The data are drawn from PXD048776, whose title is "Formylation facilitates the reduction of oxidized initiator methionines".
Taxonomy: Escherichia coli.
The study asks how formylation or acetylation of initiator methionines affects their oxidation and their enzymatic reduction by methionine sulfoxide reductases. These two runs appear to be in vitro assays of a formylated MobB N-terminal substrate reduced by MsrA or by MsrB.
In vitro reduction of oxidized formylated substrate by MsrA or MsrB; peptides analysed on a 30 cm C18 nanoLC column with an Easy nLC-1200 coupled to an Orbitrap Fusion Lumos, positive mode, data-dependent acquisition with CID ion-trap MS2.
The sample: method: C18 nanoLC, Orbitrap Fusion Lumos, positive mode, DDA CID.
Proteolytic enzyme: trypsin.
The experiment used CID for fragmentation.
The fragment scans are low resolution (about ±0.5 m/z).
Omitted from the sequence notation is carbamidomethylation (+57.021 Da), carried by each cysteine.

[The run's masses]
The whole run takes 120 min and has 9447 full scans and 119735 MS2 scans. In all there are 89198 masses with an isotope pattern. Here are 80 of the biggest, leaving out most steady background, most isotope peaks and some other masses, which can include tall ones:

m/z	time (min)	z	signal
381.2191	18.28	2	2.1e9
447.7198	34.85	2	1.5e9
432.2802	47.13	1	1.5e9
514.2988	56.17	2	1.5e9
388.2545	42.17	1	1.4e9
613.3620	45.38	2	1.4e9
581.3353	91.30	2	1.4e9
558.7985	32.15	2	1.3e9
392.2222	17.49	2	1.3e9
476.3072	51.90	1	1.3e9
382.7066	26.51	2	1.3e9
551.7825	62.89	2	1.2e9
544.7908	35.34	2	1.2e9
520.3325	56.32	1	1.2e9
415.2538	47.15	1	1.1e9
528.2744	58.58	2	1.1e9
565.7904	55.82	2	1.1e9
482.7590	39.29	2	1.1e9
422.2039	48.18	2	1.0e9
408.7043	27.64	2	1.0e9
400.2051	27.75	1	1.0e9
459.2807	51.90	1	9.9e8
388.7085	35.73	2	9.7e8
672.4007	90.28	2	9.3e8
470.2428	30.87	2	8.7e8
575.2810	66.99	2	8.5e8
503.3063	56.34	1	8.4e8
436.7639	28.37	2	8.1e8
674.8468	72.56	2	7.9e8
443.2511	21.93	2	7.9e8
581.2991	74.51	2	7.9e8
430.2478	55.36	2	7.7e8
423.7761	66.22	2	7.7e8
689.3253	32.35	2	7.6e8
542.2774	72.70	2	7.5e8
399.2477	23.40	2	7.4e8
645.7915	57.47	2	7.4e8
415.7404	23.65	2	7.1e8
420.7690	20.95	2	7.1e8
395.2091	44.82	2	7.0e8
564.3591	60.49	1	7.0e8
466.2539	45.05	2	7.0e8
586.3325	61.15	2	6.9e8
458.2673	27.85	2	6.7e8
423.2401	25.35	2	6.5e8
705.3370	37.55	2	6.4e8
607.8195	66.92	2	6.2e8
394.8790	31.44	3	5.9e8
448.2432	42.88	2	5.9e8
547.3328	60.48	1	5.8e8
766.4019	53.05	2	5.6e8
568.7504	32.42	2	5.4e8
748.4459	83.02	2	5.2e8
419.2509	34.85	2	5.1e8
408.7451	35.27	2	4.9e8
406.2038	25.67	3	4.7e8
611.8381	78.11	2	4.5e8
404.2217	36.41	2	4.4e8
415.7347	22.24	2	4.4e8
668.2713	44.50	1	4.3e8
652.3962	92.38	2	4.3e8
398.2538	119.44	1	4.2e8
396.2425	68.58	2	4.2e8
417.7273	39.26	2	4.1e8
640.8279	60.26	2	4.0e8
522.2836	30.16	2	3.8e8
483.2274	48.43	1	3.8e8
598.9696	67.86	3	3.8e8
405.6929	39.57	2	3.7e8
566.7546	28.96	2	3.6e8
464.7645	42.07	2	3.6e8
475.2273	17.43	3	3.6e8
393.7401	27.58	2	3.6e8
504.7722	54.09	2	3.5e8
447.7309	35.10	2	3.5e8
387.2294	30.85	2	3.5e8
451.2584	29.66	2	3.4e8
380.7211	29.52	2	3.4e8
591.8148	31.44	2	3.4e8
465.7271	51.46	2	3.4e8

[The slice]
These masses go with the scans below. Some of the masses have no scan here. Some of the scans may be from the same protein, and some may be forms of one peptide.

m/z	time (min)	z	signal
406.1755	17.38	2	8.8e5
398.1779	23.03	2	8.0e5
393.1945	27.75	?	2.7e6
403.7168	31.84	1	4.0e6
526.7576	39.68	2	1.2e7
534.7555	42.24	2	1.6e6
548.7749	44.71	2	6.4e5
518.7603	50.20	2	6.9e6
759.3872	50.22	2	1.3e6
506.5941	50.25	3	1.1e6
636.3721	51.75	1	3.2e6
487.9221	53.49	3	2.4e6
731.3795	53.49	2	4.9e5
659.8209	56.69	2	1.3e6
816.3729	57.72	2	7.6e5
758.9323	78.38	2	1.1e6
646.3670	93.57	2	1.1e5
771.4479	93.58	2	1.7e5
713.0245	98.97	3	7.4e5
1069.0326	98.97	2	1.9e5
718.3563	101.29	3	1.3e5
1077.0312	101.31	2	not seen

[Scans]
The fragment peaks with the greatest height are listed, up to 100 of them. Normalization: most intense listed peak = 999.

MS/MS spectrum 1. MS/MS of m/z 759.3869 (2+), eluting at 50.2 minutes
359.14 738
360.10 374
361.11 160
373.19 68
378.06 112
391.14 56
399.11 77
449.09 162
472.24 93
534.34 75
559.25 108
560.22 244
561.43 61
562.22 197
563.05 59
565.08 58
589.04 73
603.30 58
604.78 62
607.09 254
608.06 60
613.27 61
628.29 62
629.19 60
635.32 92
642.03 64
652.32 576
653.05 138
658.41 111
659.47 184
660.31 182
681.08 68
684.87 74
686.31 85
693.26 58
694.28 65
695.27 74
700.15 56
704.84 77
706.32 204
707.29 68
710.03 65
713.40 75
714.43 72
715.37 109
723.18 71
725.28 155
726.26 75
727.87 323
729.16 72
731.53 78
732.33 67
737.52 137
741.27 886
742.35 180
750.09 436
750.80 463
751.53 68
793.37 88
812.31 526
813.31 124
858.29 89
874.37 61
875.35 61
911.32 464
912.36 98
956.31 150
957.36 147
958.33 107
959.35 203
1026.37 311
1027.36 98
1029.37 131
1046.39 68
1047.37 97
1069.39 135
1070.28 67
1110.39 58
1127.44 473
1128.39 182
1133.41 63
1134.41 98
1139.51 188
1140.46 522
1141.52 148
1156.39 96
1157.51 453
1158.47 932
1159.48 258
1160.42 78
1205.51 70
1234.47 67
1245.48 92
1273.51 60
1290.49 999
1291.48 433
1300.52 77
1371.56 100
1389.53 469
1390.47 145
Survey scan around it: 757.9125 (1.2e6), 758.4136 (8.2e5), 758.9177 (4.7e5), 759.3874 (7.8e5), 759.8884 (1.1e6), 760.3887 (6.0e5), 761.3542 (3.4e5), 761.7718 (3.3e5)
Assignments: b3-H2O 373.19, y3 378.06, b3 391.14, y4 449.09, y5 562.22, y5 iso1 563.05, b5 607.09, b5 iso1 608.06, b12²⁺ or y12-H2O²⁺ 686.31, y12²⁺ 695.27, b6 706.32, y6 725.28, y6 iso1 726.26, p-H2O²⁺ 750.09, b7 793.37, y7 812.31, y7 iso1 813.31, y8 911.32, y8 iso1 912.36, b8 956.31, y9 1026.37, y9 iso1 1027.36, b9 1069.39, b9 iso1 1070.28, y10-NH3 1110.39, y10 1127.44, y10 iso1 1128.39, b10 1140.46, b10 iso1 1141.52, y11-NH3 1273.51, y11 1290.49, y11 iso1 1291.48, b11 1300.52, b12 1371.56, y12 1389.53, y12 iso1 1390.47
Rank 1: KVYTDVSYLACAK (prob. 99%)
Protein: Bifunctional protein PutA (putA, P09546)

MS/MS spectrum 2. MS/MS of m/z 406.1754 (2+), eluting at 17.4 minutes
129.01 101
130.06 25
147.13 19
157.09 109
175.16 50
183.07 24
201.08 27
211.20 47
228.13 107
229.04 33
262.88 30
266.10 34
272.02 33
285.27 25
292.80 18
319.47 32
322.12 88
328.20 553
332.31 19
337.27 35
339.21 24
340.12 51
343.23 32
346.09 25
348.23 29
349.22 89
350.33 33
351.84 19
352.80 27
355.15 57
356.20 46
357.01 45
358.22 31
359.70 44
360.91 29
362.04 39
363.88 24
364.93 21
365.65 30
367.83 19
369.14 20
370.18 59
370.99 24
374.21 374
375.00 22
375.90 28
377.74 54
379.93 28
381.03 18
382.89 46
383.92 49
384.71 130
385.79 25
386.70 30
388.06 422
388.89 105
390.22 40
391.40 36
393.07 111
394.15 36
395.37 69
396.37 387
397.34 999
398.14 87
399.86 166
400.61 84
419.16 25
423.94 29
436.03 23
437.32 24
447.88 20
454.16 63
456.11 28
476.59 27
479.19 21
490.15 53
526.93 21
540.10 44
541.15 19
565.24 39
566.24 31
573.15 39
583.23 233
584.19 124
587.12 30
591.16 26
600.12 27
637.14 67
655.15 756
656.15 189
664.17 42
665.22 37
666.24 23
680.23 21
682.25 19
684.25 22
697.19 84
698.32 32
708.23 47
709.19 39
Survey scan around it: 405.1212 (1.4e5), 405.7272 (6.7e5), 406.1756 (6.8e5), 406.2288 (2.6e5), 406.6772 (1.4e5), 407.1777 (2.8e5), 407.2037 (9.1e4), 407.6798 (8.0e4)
Assignments: a2 129.01, b2 157.09, b3 272.02, y2 322.12, y5²⁺ 328.20, y3 393.07, y3 iso1 394.15, p-H2O²⁺ 397.34, b4 419.16, b5 490.15, y4 540.10, y4 iso1 541.15, y5 655.15, y5 iso1 656.15
Rank 1: GVDM[+15.9949]AM[+15.9949]R (prob. 99%)
Protein: Bifunctional protein PutA (putA, P09546)

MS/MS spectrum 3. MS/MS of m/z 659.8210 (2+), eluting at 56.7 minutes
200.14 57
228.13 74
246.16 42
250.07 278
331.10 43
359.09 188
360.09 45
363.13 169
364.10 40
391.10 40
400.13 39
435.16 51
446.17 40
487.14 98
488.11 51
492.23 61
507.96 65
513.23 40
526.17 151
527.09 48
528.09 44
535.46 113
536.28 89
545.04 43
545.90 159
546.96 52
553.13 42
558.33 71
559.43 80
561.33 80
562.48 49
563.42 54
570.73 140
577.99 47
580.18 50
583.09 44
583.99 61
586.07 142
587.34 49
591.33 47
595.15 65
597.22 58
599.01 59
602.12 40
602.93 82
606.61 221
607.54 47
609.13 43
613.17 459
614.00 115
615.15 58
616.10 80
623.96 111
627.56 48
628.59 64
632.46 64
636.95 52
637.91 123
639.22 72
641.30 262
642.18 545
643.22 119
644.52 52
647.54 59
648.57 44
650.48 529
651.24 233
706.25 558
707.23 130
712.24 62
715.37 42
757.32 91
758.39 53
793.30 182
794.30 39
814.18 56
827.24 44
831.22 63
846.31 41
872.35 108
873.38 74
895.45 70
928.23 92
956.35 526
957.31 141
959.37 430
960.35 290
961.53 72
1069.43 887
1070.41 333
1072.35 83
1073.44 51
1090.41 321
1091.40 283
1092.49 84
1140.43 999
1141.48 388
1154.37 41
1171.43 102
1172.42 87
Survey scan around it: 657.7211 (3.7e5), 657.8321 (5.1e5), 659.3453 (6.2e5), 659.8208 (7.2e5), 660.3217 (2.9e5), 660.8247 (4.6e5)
Relative to scan 1, this peptide measures about 199.13 Da lighter. Recurring here: that scan's b3, b6, b7, b8, b9 and b10. Shifted by that mass: scan 1's y4 to 250.07 (y2 here), y6 to 526.17 (y4 here), y7 to 613.17 (y5 here), y8 to 712.24 (y6 here), y9 to 827.24 (y7 here).
Assignments: a2 200.14, b2 228.13, y2 250.07, a3 or y3 363.13, b3 391.10, b4 492.23, y4 526.17, y4 iso1 527.09, b10²⁺ 570.73, y5-H2O 595.15, y5 613.17, y5 iso1 614.00, p-H2O²⁺ 650.48, b6 706.25, b6 iso1 707.23, y6 712.24, b7 793.30, b7 iso1 794.30, y7 827.24, y8 928.23, b8 956.35, b8 iso1 957.31, b9 1069.43, b9 iso1 1070.41, y9 1091.40, y9 iso1 1092.49, b10 1140.43, b10 iso1 1141.48
Rank 1: KVYTDVSYLAC (prob. 99%)
Protein: Bifunctional protein PutA (putA, P09546)

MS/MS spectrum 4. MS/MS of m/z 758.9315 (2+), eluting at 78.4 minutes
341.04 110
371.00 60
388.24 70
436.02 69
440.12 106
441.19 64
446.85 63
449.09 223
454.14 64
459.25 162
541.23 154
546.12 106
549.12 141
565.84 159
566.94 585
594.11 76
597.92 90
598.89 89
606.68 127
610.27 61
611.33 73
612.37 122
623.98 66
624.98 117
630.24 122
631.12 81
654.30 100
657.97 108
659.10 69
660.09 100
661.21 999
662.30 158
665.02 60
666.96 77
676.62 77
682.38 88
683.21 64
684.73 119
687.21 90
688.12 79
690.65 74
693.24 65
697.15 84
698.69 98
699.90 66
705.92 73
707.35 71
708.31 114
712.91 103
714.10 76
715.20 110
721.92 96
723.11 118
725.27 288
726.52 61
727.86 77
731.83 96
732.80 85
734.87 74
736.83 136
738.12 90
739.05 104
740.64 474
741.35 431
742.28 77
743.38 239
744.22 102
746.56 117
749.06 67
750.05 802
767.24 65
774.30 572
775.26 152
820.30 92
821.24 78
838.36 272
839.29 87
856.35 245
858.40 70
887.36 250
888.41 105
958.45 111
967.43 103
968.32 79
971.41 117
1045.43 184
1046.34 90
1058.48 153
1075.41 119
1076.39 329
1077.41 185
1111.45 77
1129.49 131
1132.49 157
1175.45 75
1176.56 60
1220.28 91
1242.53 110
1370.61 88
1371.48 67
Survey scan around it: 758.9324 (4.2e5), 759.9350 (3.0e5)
Assignments: y3 388.24, b5-H2O 454.14, y4 459.25, b6-H2O 541.23, y5 546.12, y11²⁺ 566.94, b7 630.24, y6 661.21, y6 iso1 662.30, y13²⁺ 666.96, b8-H2O 725.27, b8 743.38, b8 iso1 744.22, p-H2O²⁺ 750.05, y7 774.30, y7 iso1 775.26, b9-H2O 838.36, b9-H2O iso1 839.29, b9 856.35, y8 887.36, y8 iso1 888.41, y9 958.45, b10 971.41, y10 1045.43, y10 iso1 1046.34, b11 1058.48, b12-H2O 1111.45, b12 1129.49, y11 1132.49, b13 1242.53, b14 1370.61, b14 iso1 1371.48
Rank 1: LASLSSALLN[+0.9840]SALQK (prob. 99%)
Protein: Bifunctional protein PutA (putA, P09546)

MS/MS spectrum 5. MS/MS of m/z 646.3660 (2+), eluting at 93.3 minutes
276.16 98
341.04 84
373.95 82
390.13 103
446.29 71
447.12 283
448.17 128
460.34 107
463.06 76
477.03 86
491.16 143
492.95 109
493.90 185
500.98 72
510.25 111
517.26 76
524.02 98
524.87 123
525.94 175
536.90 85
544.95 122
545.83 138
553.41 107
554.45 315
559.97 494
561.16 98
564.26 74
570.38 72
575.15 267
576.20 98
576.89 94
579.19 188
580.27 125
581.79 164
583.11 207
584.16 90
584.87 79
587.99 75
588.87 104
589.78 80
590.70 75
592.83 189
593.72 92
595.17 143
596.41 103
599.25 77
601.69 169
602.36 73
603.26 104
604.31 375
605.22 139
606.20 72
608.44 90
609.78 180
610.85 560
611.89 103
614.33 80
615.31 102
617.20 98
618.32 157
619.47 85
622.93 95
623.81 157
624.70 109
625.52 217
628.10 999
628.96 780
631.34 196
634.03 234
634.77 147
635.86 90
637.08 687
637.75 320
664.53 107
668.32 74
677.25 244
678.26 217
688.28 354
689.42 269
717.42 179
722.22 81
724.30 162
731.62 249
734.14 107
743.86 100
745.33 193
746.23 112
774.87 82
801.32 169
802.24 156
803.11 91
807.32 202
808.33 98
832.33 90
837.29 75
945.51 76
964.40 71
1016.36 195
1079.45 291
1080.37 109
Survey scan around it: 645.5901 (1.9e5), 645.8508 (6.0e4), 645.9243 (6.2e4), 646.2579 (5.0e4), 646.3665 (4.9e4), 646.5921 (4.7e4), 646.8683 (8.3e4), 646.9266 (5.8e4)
Assignments: y2 276.16, y4 460.34, a4 463.06, b4 491.16, y5 575.15, y5 iso1 576.20, b5 604.31, b5 iso1 605.22, p-H2O²⁺ 637.08, y6 688.28, b6 717.42, y7 801.32, b7 832.33, b8 945.51, y8 964.40, b9 1016.36, y9 1079.45, y9 iso1 1080.37
Rank 1: VIDYLIDLATR (prob. 99%)
Protein: Bifunctional protein PutA (putA, P09546)

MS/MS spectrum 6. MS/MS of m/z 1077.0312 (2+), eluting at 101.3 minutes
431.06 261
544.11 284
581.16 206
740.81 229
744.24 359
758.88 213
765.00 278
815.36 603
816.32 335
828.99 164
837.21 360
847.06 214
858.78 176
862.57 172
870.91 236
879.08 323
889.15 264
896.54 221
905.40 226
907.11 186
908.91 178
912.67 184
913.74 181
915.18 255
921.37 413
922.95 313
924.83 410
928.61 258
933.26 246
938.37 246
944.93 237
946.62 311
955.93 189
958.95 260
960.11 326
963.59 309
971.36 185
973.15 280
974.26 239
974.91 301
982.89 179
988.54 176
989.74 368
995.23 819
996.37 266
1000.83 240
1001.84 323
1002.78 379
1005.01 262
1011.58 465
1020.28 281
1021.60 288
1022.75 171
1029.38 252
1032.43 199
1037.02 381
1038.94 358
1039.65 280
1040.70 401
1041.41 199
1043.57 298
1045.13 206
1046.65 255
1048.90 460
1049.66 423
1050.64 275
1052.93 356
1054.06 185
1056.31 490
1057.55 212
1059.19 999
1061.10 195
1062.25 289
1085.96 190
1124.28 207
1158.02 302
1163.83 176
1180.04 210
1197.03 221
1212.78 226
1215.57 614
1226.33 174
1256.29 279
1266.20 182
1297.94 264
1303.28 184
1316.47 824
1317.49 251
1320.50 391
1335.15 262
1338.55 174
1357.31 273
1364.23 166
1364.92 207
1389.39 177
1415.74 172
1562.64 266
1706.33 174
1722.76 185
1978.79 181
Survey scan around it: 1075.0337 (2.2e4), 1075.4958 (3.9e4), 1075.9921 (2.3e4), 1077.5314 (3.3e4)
Assignments: y4 431.06, y5 544.11, y7 744.24, y8 815.36, y8 iso1 816.32, b7 837.21, b8-NH3 921.37, y9 928.61, b8 938.37, b9 995.23, b9 iso1 996.37, y19²⁺ 1020.28, y10 1029.38, b10 1124.28, y12 1215.57, y13 1316.47, y13 iso1 1317.49, b12-H2O 1320.50, b12 1338.55, y14 1415.74, y15 1562.64, b16 1722.76, b19 1978.79
Rank 1: LM[+31.9898]GEQFVTGETIAEALANAR (prob. 85%); something unlisted (prob. 15%)
Protein: Bifunctional protein PutA (putA, P09546)

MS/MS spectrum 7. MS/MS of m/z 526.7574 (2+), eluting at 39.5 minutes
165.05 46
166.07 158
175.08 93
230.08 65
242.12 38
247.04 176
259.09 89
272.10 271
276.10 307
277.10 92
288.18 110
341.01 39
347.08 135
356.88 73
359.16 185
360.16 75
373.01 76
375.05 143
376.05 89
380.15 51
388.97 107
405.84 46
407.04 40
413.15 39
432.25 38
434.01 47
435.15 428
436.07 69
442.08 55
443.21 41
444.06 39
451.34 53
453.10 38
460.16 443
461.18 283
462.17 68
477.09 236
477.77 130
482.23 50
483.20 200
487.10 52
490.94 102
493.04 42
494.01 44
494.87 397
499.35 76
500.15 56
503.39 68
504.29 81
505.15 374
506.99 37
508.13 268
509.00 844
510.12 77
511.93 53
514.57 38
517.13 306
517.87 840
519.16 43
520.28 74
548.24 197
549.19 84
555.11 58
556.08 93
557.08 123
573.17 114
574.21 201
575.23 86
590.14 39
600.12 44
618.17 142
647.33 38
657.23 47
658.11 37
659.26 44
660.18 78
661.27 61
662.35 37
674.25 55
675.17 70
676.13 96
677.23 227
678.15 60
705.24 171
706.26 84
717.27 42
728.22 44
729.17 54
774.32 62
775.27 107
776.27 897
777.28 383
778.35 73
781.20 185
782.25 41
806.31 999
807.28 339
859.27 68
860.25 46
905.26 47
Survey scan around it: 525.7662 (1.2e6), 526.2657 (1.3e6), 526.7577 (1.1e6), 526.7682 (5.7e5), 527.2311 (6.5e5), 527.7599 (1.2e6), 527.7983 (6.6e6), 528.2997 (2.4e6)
Assignments: y1 175.08, b2 247.04, y2 272.10, b3 376.05, y3 435.15, y3 iso1 436.07, a4 or y7²⁺ 477.09, b4-H2O 487.10, b4 505.15, p-H2O²⁺ 517.87, y4 548.24, y4 iso1 549.19, b5-H2O 600.12, b5 618.17, y5-H2O 659.26, y5 677.23, y5 iso1 678.15, b6 781.20, b6 iso1 782.25, y6 806.31, y6 iso1 807.28
Rank 1: VM[+15.9949]EELYPR (prob. 99%)
Protein: Bifunctional protein PutA (putA, P09546)

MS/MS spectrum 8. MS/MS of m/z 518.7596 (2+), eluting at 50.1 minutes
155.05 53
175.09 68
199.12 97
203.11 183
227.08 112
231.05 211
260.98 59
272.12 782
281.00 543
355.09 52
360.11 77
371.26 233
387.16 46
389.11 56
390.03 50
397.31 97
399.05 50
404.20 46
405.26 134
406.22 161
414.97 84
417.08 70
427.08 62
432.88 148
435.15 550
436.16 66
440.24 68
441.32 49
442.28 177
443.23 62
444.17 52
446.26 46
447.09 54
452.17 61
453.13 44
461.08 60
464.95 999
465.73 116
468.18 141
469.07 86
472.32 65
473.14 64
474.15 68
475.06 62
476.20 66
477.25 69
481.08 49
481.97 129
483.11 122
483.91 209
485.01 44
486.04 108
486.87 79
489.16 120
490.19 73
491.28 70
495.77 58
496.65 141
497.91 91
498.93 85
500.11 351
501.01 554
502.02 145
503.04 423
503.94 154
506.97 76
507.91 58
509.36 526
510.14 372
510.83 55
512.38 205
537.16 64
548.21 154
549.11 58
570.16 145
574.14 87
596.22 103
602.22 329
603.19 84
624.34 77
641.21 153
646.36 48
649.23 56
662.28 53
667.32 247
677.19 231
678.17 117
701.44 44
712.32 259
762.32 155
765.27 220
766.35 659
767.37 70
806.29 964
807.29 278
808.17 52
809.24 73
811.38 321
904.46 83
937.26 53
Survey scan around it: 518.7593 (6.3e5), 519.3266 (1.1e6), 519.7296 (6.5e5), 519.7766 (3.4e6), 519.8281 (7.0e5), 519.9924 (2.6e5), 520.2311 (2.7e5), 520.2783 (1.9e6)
Relative to scan 7, the neutral mass is about 16.00 Da lighter. Recurring here: scan 7's y1, y2, y3, y4, y5 and y6. Shifted by that mass: that scan's b2 to 231.05, b3 to 360.11, b4 to 489.16, b5 to 602.22, b6 to 765.27.
Assignments: y1 175.09, a2 203.11, b2 231.05, y2 272.12, b3 360.11, y3 435.15, y3 iso1 436.16, b4 489.16, p-H2O²⁺ 509.36, y4 548.21, y4 iso1 549.11, b5 602.22, b5 iso1 603.19, y5 677.19, y5 iso1 678.17, b6 765.27, y6 806.29, y6 iso1 807.29
Rank 1: VMEELYPR (prob. 99%)
Protein: Bifunctional protein PutA (putA, P09546)

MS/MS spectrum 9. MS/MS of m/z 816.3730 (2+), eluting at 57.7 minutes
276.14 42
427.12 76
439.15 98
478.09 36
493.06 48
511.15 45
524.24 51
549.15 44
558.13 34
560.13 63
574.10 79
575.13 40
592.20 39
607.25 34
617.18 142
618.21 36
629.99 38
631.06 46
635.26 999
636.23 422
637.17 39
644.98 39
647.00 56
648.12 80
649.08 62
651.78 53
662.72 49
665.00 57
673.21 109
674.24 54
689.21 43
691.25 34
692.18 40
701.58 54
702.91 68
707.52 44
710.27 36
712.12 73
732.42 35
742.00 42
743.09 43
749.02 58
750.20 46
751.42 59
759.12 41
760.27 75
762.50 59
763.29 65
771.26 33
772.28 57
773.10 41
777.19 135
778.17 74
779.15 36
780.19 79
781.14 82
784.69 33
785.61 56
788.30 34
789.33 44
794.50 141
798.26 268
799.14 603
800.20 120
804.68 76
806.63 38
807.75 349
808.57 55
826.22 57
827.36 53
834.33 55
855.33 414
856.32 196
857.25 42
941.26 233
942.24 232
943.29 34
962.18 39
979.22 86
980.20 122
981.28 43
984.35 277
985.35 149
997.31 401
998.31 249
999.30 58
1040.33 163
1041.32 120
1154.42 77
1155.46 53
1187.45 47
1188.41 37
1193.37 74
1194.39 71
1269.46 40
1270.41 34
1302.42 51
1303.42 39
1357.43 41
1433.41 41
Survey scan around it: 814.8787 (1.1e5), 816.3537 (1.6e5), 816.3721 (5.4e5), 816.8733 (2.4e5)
Assignments: y2 276.14, y3 439.15, b4 478.09, y5-H2O 617.18, b6-NH3 631.06, y5 635.26, y5 iso1 636.23, b6 648.12, b7-H2O 759.12, b7-NH3 760.27, b7 777.19, b7 iso1 778.17, y6 798.26, p-H2O²⁺ 807.75, b8 834.33, y7 855.33, y7 iso1 856.32, b9-H2O 979.22, b9-NH3 980.20, b9-NH3 iso1 981.28, y8 984.35, y8 iso1 985.35, b9 997.31, b9 iso1 998.31, y10 1154.42, y10 iso1 1155.46, b11 1193.37, y11 1269.46, y11 iso1 1270.41
Rank 1: AQM[+31.9898]DGLEGYPVYTR (prob. 85%); something unlisted (prob. 15%)
Protein: Bifunctional protein PutA (putA, P09546)

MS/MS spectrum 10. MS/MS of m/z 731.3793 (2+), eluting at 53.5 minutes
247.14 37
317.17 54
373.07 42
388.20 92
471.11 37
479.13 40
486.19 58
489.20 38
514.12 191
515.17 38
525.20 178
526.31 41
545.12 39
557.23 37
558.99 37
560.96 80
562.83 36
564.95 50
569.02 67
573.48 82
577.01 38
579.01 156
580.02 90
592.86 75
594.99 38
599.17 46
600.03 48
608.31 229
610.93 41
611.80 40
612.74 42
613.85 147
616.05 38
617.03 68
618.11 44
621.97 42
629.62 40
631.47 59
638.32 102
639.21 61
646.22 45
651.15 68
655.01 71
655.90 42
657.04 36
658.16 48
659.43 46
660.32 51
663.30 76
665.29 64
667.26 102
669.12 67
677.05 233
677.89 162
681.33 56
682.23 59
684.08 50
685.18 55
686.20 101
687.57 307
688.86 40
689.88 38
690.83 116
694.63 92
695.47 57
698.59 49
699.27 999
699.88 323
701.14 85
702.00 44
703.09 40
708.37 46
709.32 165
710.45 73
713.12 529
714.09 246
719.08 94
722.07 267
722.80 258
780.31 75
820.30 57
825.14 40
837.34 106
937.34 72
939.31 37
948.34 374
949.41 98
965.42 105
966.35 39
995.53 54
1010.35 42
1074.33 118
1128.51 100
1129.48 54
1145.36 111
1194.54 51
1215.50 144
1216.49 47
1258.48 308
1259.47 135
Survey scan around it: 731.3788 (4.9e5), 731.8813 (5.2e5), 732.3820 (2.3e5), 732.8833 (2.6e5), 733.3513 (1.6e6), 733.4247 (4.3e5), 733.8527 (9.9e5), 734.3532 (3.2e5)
Assignments: y3 317.17, y4 388.20, b4-H2O 479.13, y5 525.20, y5 iso1 526.31, y11²⁺ 608.31, y6 638.32, y7 709.32, y7 iso1 710.45, p-H2O²⁺ 722.07, y8-NH3 820.30, y8 837.34, b8 937.34, y9 965.42, y9 iso1 966.35, b9 1074.33, y10 1128.51, y10 iso1 1129.48, b10 1145.36, y11 1215.50, y11 iso1 1216.49, b11 1258.48, b11 iso1 1259.47
Rank 1: M[+15.9949]VSYQQAIHAIGK (prob. 99%)
Protein: Bifunctional protein PutA (putA, P09546)

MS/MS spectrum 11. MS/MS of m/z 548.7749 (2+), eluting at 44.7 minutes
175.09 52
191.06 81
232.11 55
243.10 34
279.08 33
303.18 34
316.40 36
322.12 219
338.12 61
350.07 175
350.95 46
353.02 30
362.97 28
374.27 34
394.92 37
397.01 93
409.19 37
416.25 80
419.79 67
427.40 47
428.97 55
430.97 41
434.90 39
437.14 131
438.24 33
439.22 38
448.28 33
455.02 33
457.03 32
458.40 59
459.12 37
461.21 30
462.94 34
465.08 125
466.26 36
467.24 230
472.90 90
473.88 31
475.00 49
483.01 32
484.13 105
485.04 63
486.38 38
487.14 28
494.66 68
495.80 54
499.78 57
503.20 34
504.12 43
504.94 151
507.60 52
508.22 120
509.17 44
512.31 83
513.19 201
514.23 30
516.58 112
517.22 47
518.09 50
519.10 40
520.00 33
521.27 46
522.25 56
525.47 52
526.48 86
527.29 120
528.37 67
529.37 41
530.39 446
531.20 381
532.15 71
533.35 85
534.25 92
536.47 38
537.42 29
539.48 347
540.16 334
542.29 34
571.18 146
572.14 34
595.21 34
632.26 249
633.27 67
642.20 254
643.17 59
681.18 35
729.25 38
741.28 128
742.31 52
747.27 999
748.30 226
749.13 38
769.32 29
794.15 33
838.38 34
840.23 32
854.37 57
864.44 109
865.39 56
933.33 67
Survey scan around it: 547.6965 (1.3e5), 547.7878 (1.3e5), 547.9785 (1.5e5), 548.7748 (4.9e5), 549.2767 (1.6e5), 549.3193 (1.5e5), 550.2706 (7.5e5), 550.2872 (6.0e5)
Assignments: y1 175.09, y2 303.18, a2 322.12, b2 350.07, b2 iso1 350.95, y3 416.25, a3 437.14, b3 465.08, b3 iso1 466.26, y7²⁺ 467.24, y4-H2O 527.29, b4-H2O 534.25, p-H2O²⁺ 539.48, y5 632.26, y5 iso1 633.27, b5 681.18, y6 747.27, y6 iso1 748.30, y7 933.33
Rank 1: YWDSEIKR (prob. 98%)
Protein: Bifunctional protein PutA (putA, P09546)

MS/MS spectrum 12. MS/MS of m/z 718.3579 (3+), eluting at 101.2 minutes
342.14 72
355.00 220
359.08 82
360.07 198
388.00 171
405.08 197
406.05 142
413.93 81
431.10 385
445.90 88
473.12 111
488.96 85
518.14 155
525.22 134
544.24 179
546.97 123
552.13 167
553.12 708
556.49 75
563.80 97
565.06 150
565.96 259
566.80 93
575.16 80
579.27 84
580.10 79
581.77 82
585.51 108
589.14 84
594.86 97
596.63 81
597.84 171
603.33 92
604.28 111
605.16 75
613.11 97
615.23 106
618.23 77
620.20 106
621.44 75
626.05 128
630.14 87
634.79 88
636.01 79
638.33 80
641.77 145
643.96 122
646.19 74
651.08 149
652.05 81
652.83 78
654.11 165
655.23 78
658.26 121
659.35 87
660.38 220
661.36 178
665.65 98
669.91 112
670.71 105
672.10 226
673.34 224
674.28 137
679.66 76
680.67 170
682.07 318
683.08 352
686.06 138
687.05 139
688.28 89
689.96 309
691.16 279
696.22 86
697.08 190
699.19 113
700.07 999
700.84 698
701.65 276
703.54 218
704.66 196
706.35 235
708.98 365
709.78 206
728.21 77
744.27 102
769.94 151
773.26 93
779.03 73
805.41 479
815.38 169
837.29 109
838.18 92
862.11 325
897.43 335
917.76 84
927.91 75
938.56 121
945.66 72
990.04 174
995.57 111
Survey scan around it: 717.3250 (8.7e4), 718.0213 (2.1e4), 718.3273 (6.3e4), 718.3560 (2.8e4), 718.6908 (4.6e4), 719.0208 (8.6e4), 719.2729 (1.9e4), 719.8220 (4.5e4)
Assignments: none
Rank 1: no reliable match

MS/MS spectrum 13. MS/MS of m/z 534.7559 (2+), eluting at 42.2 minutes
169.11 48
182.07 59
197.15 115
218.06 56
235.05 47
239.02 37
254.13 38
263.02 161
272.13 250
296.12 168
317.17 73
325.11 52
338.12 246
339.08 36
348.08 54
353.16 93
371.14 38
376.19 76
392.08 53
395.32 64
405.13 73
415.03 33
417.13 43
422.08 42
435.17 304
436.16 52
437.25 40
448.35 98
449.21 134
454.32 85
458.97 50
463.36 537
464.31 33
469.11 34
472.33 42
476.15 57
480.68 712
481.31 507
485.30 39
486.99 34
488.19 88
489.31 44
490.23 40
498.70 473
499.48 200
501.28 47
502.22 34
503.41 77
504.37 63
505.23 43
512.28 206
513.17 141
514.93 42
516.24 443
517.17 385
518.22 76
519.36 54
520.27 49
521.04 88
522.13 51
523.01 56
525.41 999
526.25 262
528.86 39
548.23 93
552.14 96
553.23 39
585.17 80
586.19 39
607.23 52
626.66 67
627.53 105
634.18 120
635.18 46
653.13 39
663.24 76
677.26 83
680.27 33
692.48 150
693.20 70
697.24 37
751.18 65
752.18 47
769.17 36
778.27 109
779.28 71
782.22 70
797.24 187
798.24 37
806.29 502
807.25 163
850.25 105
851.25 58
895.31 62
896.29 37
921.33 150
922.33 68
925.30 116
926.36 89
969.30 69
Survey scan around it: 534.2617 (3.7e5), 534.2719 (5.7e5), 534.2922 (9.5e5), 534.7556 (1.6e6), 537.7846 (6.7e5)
Compared with scan 8, this peptide measures about 31.99 Da heavier. Recurring here: that scan's y2, y3, y4, y5 and y6. Moved by the same mass: scan 8's b2 to 263.02, b3 to 392.08, b4 to 521.04, b5 to 634.18, b6 to 797.24.
Assignments: a2 235.05, b2 263.02, y2 272.13, b3 392.08, y3-H2O 417.13, y3 435.17, y3 iso1 436.16, b4 521.04, p-H2O²⁺ 525.41, y4 548.23, b5 634.18, b5 iso1 635.18, y5 677.26, b6 797.24, b6 iso1 798.24, y6 806.29, y6 iso1 807.25, y7 969.30
Rank 1: VM[+31.9898]EELYPR (prob. 90%)
Protein: Bifunctional protein PutA (putA, P09546)

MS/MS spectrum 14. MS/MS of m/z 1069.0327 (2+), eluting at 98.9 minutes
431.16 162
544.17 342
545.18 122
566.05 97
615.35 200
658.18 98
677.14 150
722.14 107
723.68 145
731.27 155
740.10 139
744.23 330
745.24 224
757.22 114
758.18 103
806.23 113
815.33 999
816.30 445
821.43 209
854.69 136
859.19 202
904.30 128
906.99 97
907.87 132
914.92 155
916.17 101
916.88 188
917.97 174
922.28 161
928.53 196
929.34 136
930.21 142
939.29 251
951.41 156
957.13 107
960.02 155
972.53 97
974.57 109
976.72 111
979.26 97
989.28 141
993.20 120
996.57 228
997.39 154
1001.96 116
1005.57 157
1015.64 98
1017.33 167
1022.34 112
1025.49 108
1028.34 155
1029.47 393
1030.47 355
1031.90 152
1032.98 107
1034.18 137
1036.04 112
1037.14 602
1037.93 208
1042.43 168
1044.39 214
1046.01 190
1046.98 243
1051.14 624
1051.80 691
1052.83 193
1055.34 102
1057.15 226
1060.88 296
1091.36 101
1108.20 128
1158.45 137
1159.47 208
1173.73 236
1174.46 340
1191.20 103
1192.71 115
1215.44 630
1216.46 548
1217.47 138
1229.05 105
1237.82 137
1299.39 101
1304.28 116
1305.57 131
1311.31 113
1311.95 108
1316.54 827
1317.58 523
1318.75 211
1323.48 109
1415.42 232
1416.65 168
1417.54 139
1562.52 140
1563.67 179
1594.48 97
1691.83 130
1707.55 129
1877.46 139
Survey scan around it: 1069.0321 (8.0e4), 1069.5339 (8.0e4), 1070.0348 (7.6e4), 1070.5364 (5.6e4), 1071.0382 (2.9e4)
Against scan 6, this peptide measures about 16.00 Da lighter. Recurring here: that scan's y4, y5, y7, y8, y9, y10, y12 and y13. Shifted by that mass: scan 6's b8 to 922.28, b9 to 979.26.
Assignments: y4 431.16, y5 544.17, y5 iso1 545.18, y6 615.35, b6 722.14, y7 744.23, y8 815.33, y8 iso1 816.30, b8-H2O 904.30, b8 922.28, y9 928.53, y9 iso1 929.34, a9 951.41, b9 979.26, y10 1029.47, b10-NH3 1091.36, y11 1158.45, y12 1215.44, y12 iso1 1216.46, b12-NH3 1305.57, y13 1316.54, y13 iso1 1317.58
Rank 1: LM[+15.9949]GEQFVTGETIAEALANAR (prob. 99%)
Protein: Bifunctional protein PutA (putA, P09546)

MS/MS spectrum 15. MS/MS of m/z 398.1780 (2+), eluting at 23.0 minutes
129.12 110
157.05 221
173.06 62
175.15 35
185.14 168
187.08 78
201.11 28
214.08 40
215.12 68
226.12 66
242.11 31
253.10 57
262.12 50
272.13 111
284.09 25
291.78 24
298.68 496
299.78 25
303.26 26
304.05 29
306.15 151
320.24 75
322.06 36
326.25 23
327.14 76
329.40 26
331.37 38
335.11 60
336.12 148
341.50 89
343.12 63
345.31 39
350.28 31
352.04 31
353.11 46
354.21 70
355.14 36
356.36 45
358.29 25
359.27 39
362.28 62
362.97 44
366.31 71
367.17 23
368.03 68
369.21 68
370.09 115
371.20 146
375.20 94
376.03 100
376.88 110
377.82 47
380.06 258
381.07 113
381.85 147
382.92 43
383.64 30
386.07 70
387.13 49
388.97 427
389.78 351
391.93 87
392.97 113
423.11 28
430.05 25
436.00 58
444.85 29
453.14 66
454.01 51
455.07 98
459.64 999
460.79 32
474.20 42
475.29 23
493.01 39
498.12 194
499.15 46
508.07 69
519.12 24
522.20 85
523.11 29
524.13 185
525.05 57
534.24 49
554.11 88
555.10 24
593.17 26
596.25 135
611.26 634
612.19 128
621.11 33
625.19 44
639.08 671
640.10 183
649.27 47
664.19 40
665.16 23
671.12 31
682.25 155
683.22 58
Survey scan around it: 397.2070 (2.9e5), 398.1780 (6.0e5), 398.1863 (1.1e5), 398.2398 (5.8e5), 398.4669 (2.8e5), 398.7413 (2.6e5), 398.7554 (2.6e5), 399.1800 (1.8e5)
Relative to scan 2, the neutral mass is about 15.99 Da lighter. The peaks in common include that scan's b2, b3, y2 and y3. Moved by the same mass: scan 2's b5 to 474.20, y4 to 524.13, y5 to 639.08.
Assignments: a2 129.12, b2 157.05, y1 175.15, b3 272.13, y2 322.06, y3-NH3 376.03, p-H2O²⁺ 388.97, y3 392.97, b5 474.20, y4 524.13, y4 iso1 525.05, y5 639.08, y5 iso1 640.10
Rank 1: GVDMAM[+15.9949]R (prob. 95%); GVDM[+15.9949]AMR (prob. 5%)
Protein: Bifunctional protein PutA (putA, P09546)

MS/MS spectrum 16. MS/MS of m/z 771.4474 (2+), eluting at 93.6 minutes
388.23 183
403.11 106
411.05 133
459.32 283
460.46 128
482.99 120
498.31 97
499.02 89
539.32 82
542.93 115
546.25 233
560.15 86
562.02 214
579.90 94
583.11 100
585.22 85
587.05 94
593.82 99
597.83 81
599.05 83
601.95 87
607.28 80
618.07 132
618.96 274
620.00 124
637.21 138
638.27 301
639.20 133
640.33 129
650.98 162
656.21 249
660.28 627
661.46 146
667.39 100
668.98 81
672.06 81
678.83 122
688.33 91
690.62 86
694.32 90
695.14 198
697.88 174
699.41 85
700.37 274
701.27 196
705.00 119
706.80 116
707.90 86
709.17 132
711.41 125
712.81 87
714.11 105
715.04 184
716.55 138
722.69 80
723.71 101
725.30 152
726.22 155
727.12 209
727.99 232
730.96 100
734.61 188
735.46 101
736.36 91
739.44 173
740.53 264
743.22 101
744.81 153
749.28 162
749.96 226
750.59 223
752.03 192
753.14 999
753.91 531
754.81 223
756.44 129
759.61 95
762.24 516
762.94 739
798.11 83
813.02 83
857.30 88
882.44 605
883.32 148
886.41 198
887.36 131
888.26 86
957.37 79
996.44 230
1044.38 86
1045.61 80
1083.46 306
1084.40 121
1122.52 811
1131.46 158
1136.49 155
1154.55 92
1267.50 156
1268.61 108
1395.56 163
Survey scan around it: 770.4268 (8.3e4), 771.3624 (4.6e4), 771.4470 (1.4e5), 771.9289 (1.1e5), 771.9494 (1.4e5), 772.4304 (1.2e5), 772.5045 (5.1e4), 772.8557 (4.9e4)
Relative to scan 4, this peptide measures about 25.03 Da heavier. The peaks in common include scan 4's y3, y4 and y5. Moved by the same mass: scan 4's b10 to 996.44, b11 to 1083.46, b12 to 1154.55.
Assignments: y3 388.23, y4 459.32, b5 498.31, y5 546.25, b6 585.22, b7-H2O 638.27, b7-H2O iso1 639.20, b7 656.21, y6 660.28, y6 iso1 661.46, p-H2O²⁺ 762.24, b9 882.44, b9 iso1 883.32, y8 886.41, y8 iso1 887.36, y9 957.37, b10 996.44, b11 1083.46, b11 iso1 1084.40, y11 1131.46, b12-H2O 1136.49, b12 1154.55
Rank 1: [+26.0157]-LASLSSALLNSALQK (prob. 85%); something unlisted (prob. 15%)
Protein: Bifunctional protein PutA (putA, P09546)

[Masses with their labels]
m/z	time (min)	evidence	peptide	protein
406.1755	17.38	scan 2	GVDM[+15.9949]AM[+15.9949]R	putA
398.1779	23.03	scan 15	GVDMAM[+15.9949]R (site uncertain)	putA
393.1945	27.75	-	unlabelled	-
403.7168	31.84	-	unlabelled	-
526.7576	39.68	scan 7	VM[+15.9949]EELYPR	putA
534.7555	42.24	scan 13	VM[+31.9898]EELYPR	putA
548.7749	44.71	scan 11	YWDSEIKR	putA
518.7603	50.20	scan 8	VMEELYPR	putA
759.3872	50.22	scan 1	KVYTDVSYLACAK	putA
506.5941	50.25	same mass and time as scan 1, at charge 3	KVYTDVSYLACAK	putA
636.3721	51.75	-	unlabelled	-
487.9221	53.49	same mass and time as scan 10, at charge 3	M[+15.9949]VSYQQAIHAIGK	putA
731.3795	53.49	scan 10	M[+15.9949]VSYQQAIHAIGK	putA
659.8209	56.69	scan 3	KVYTDVSYLAC	putA
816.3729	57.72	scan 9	AQM[+31.9898]DGLEGYPVYTR	putA
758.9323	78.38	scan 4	LASLSSALLN[+0.9840]SALQK	putA
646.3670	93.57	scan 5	VIDYLIDLATR	putA
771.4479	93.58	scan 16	[+26.0157]-LASLSSALLNSALQK	putA
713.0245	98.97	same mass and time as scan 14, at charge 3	LM[+15.9949]GEQFVTGETIAEALANAR	putA
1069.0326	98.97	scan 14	LM[+15.9949]GEQFVTGETIAEALANAR	putA
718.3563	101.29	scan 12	unlabelled	-
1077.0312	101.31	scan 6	LM[+31.9898]GEQFVTGETIAEALANAR	putA

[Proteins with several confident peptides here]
- Scans 1, 2, 3, 4, 5, 6, 7, 8, 9, 10, 11, 13, 14, 15 and 16: 10 peptides of Bifunctional protein PutA (putA, P09546). These scans cover residues 247-273, 301-313, 345-352, 413-423, 437-471 and 630-644 of its 1320 residues.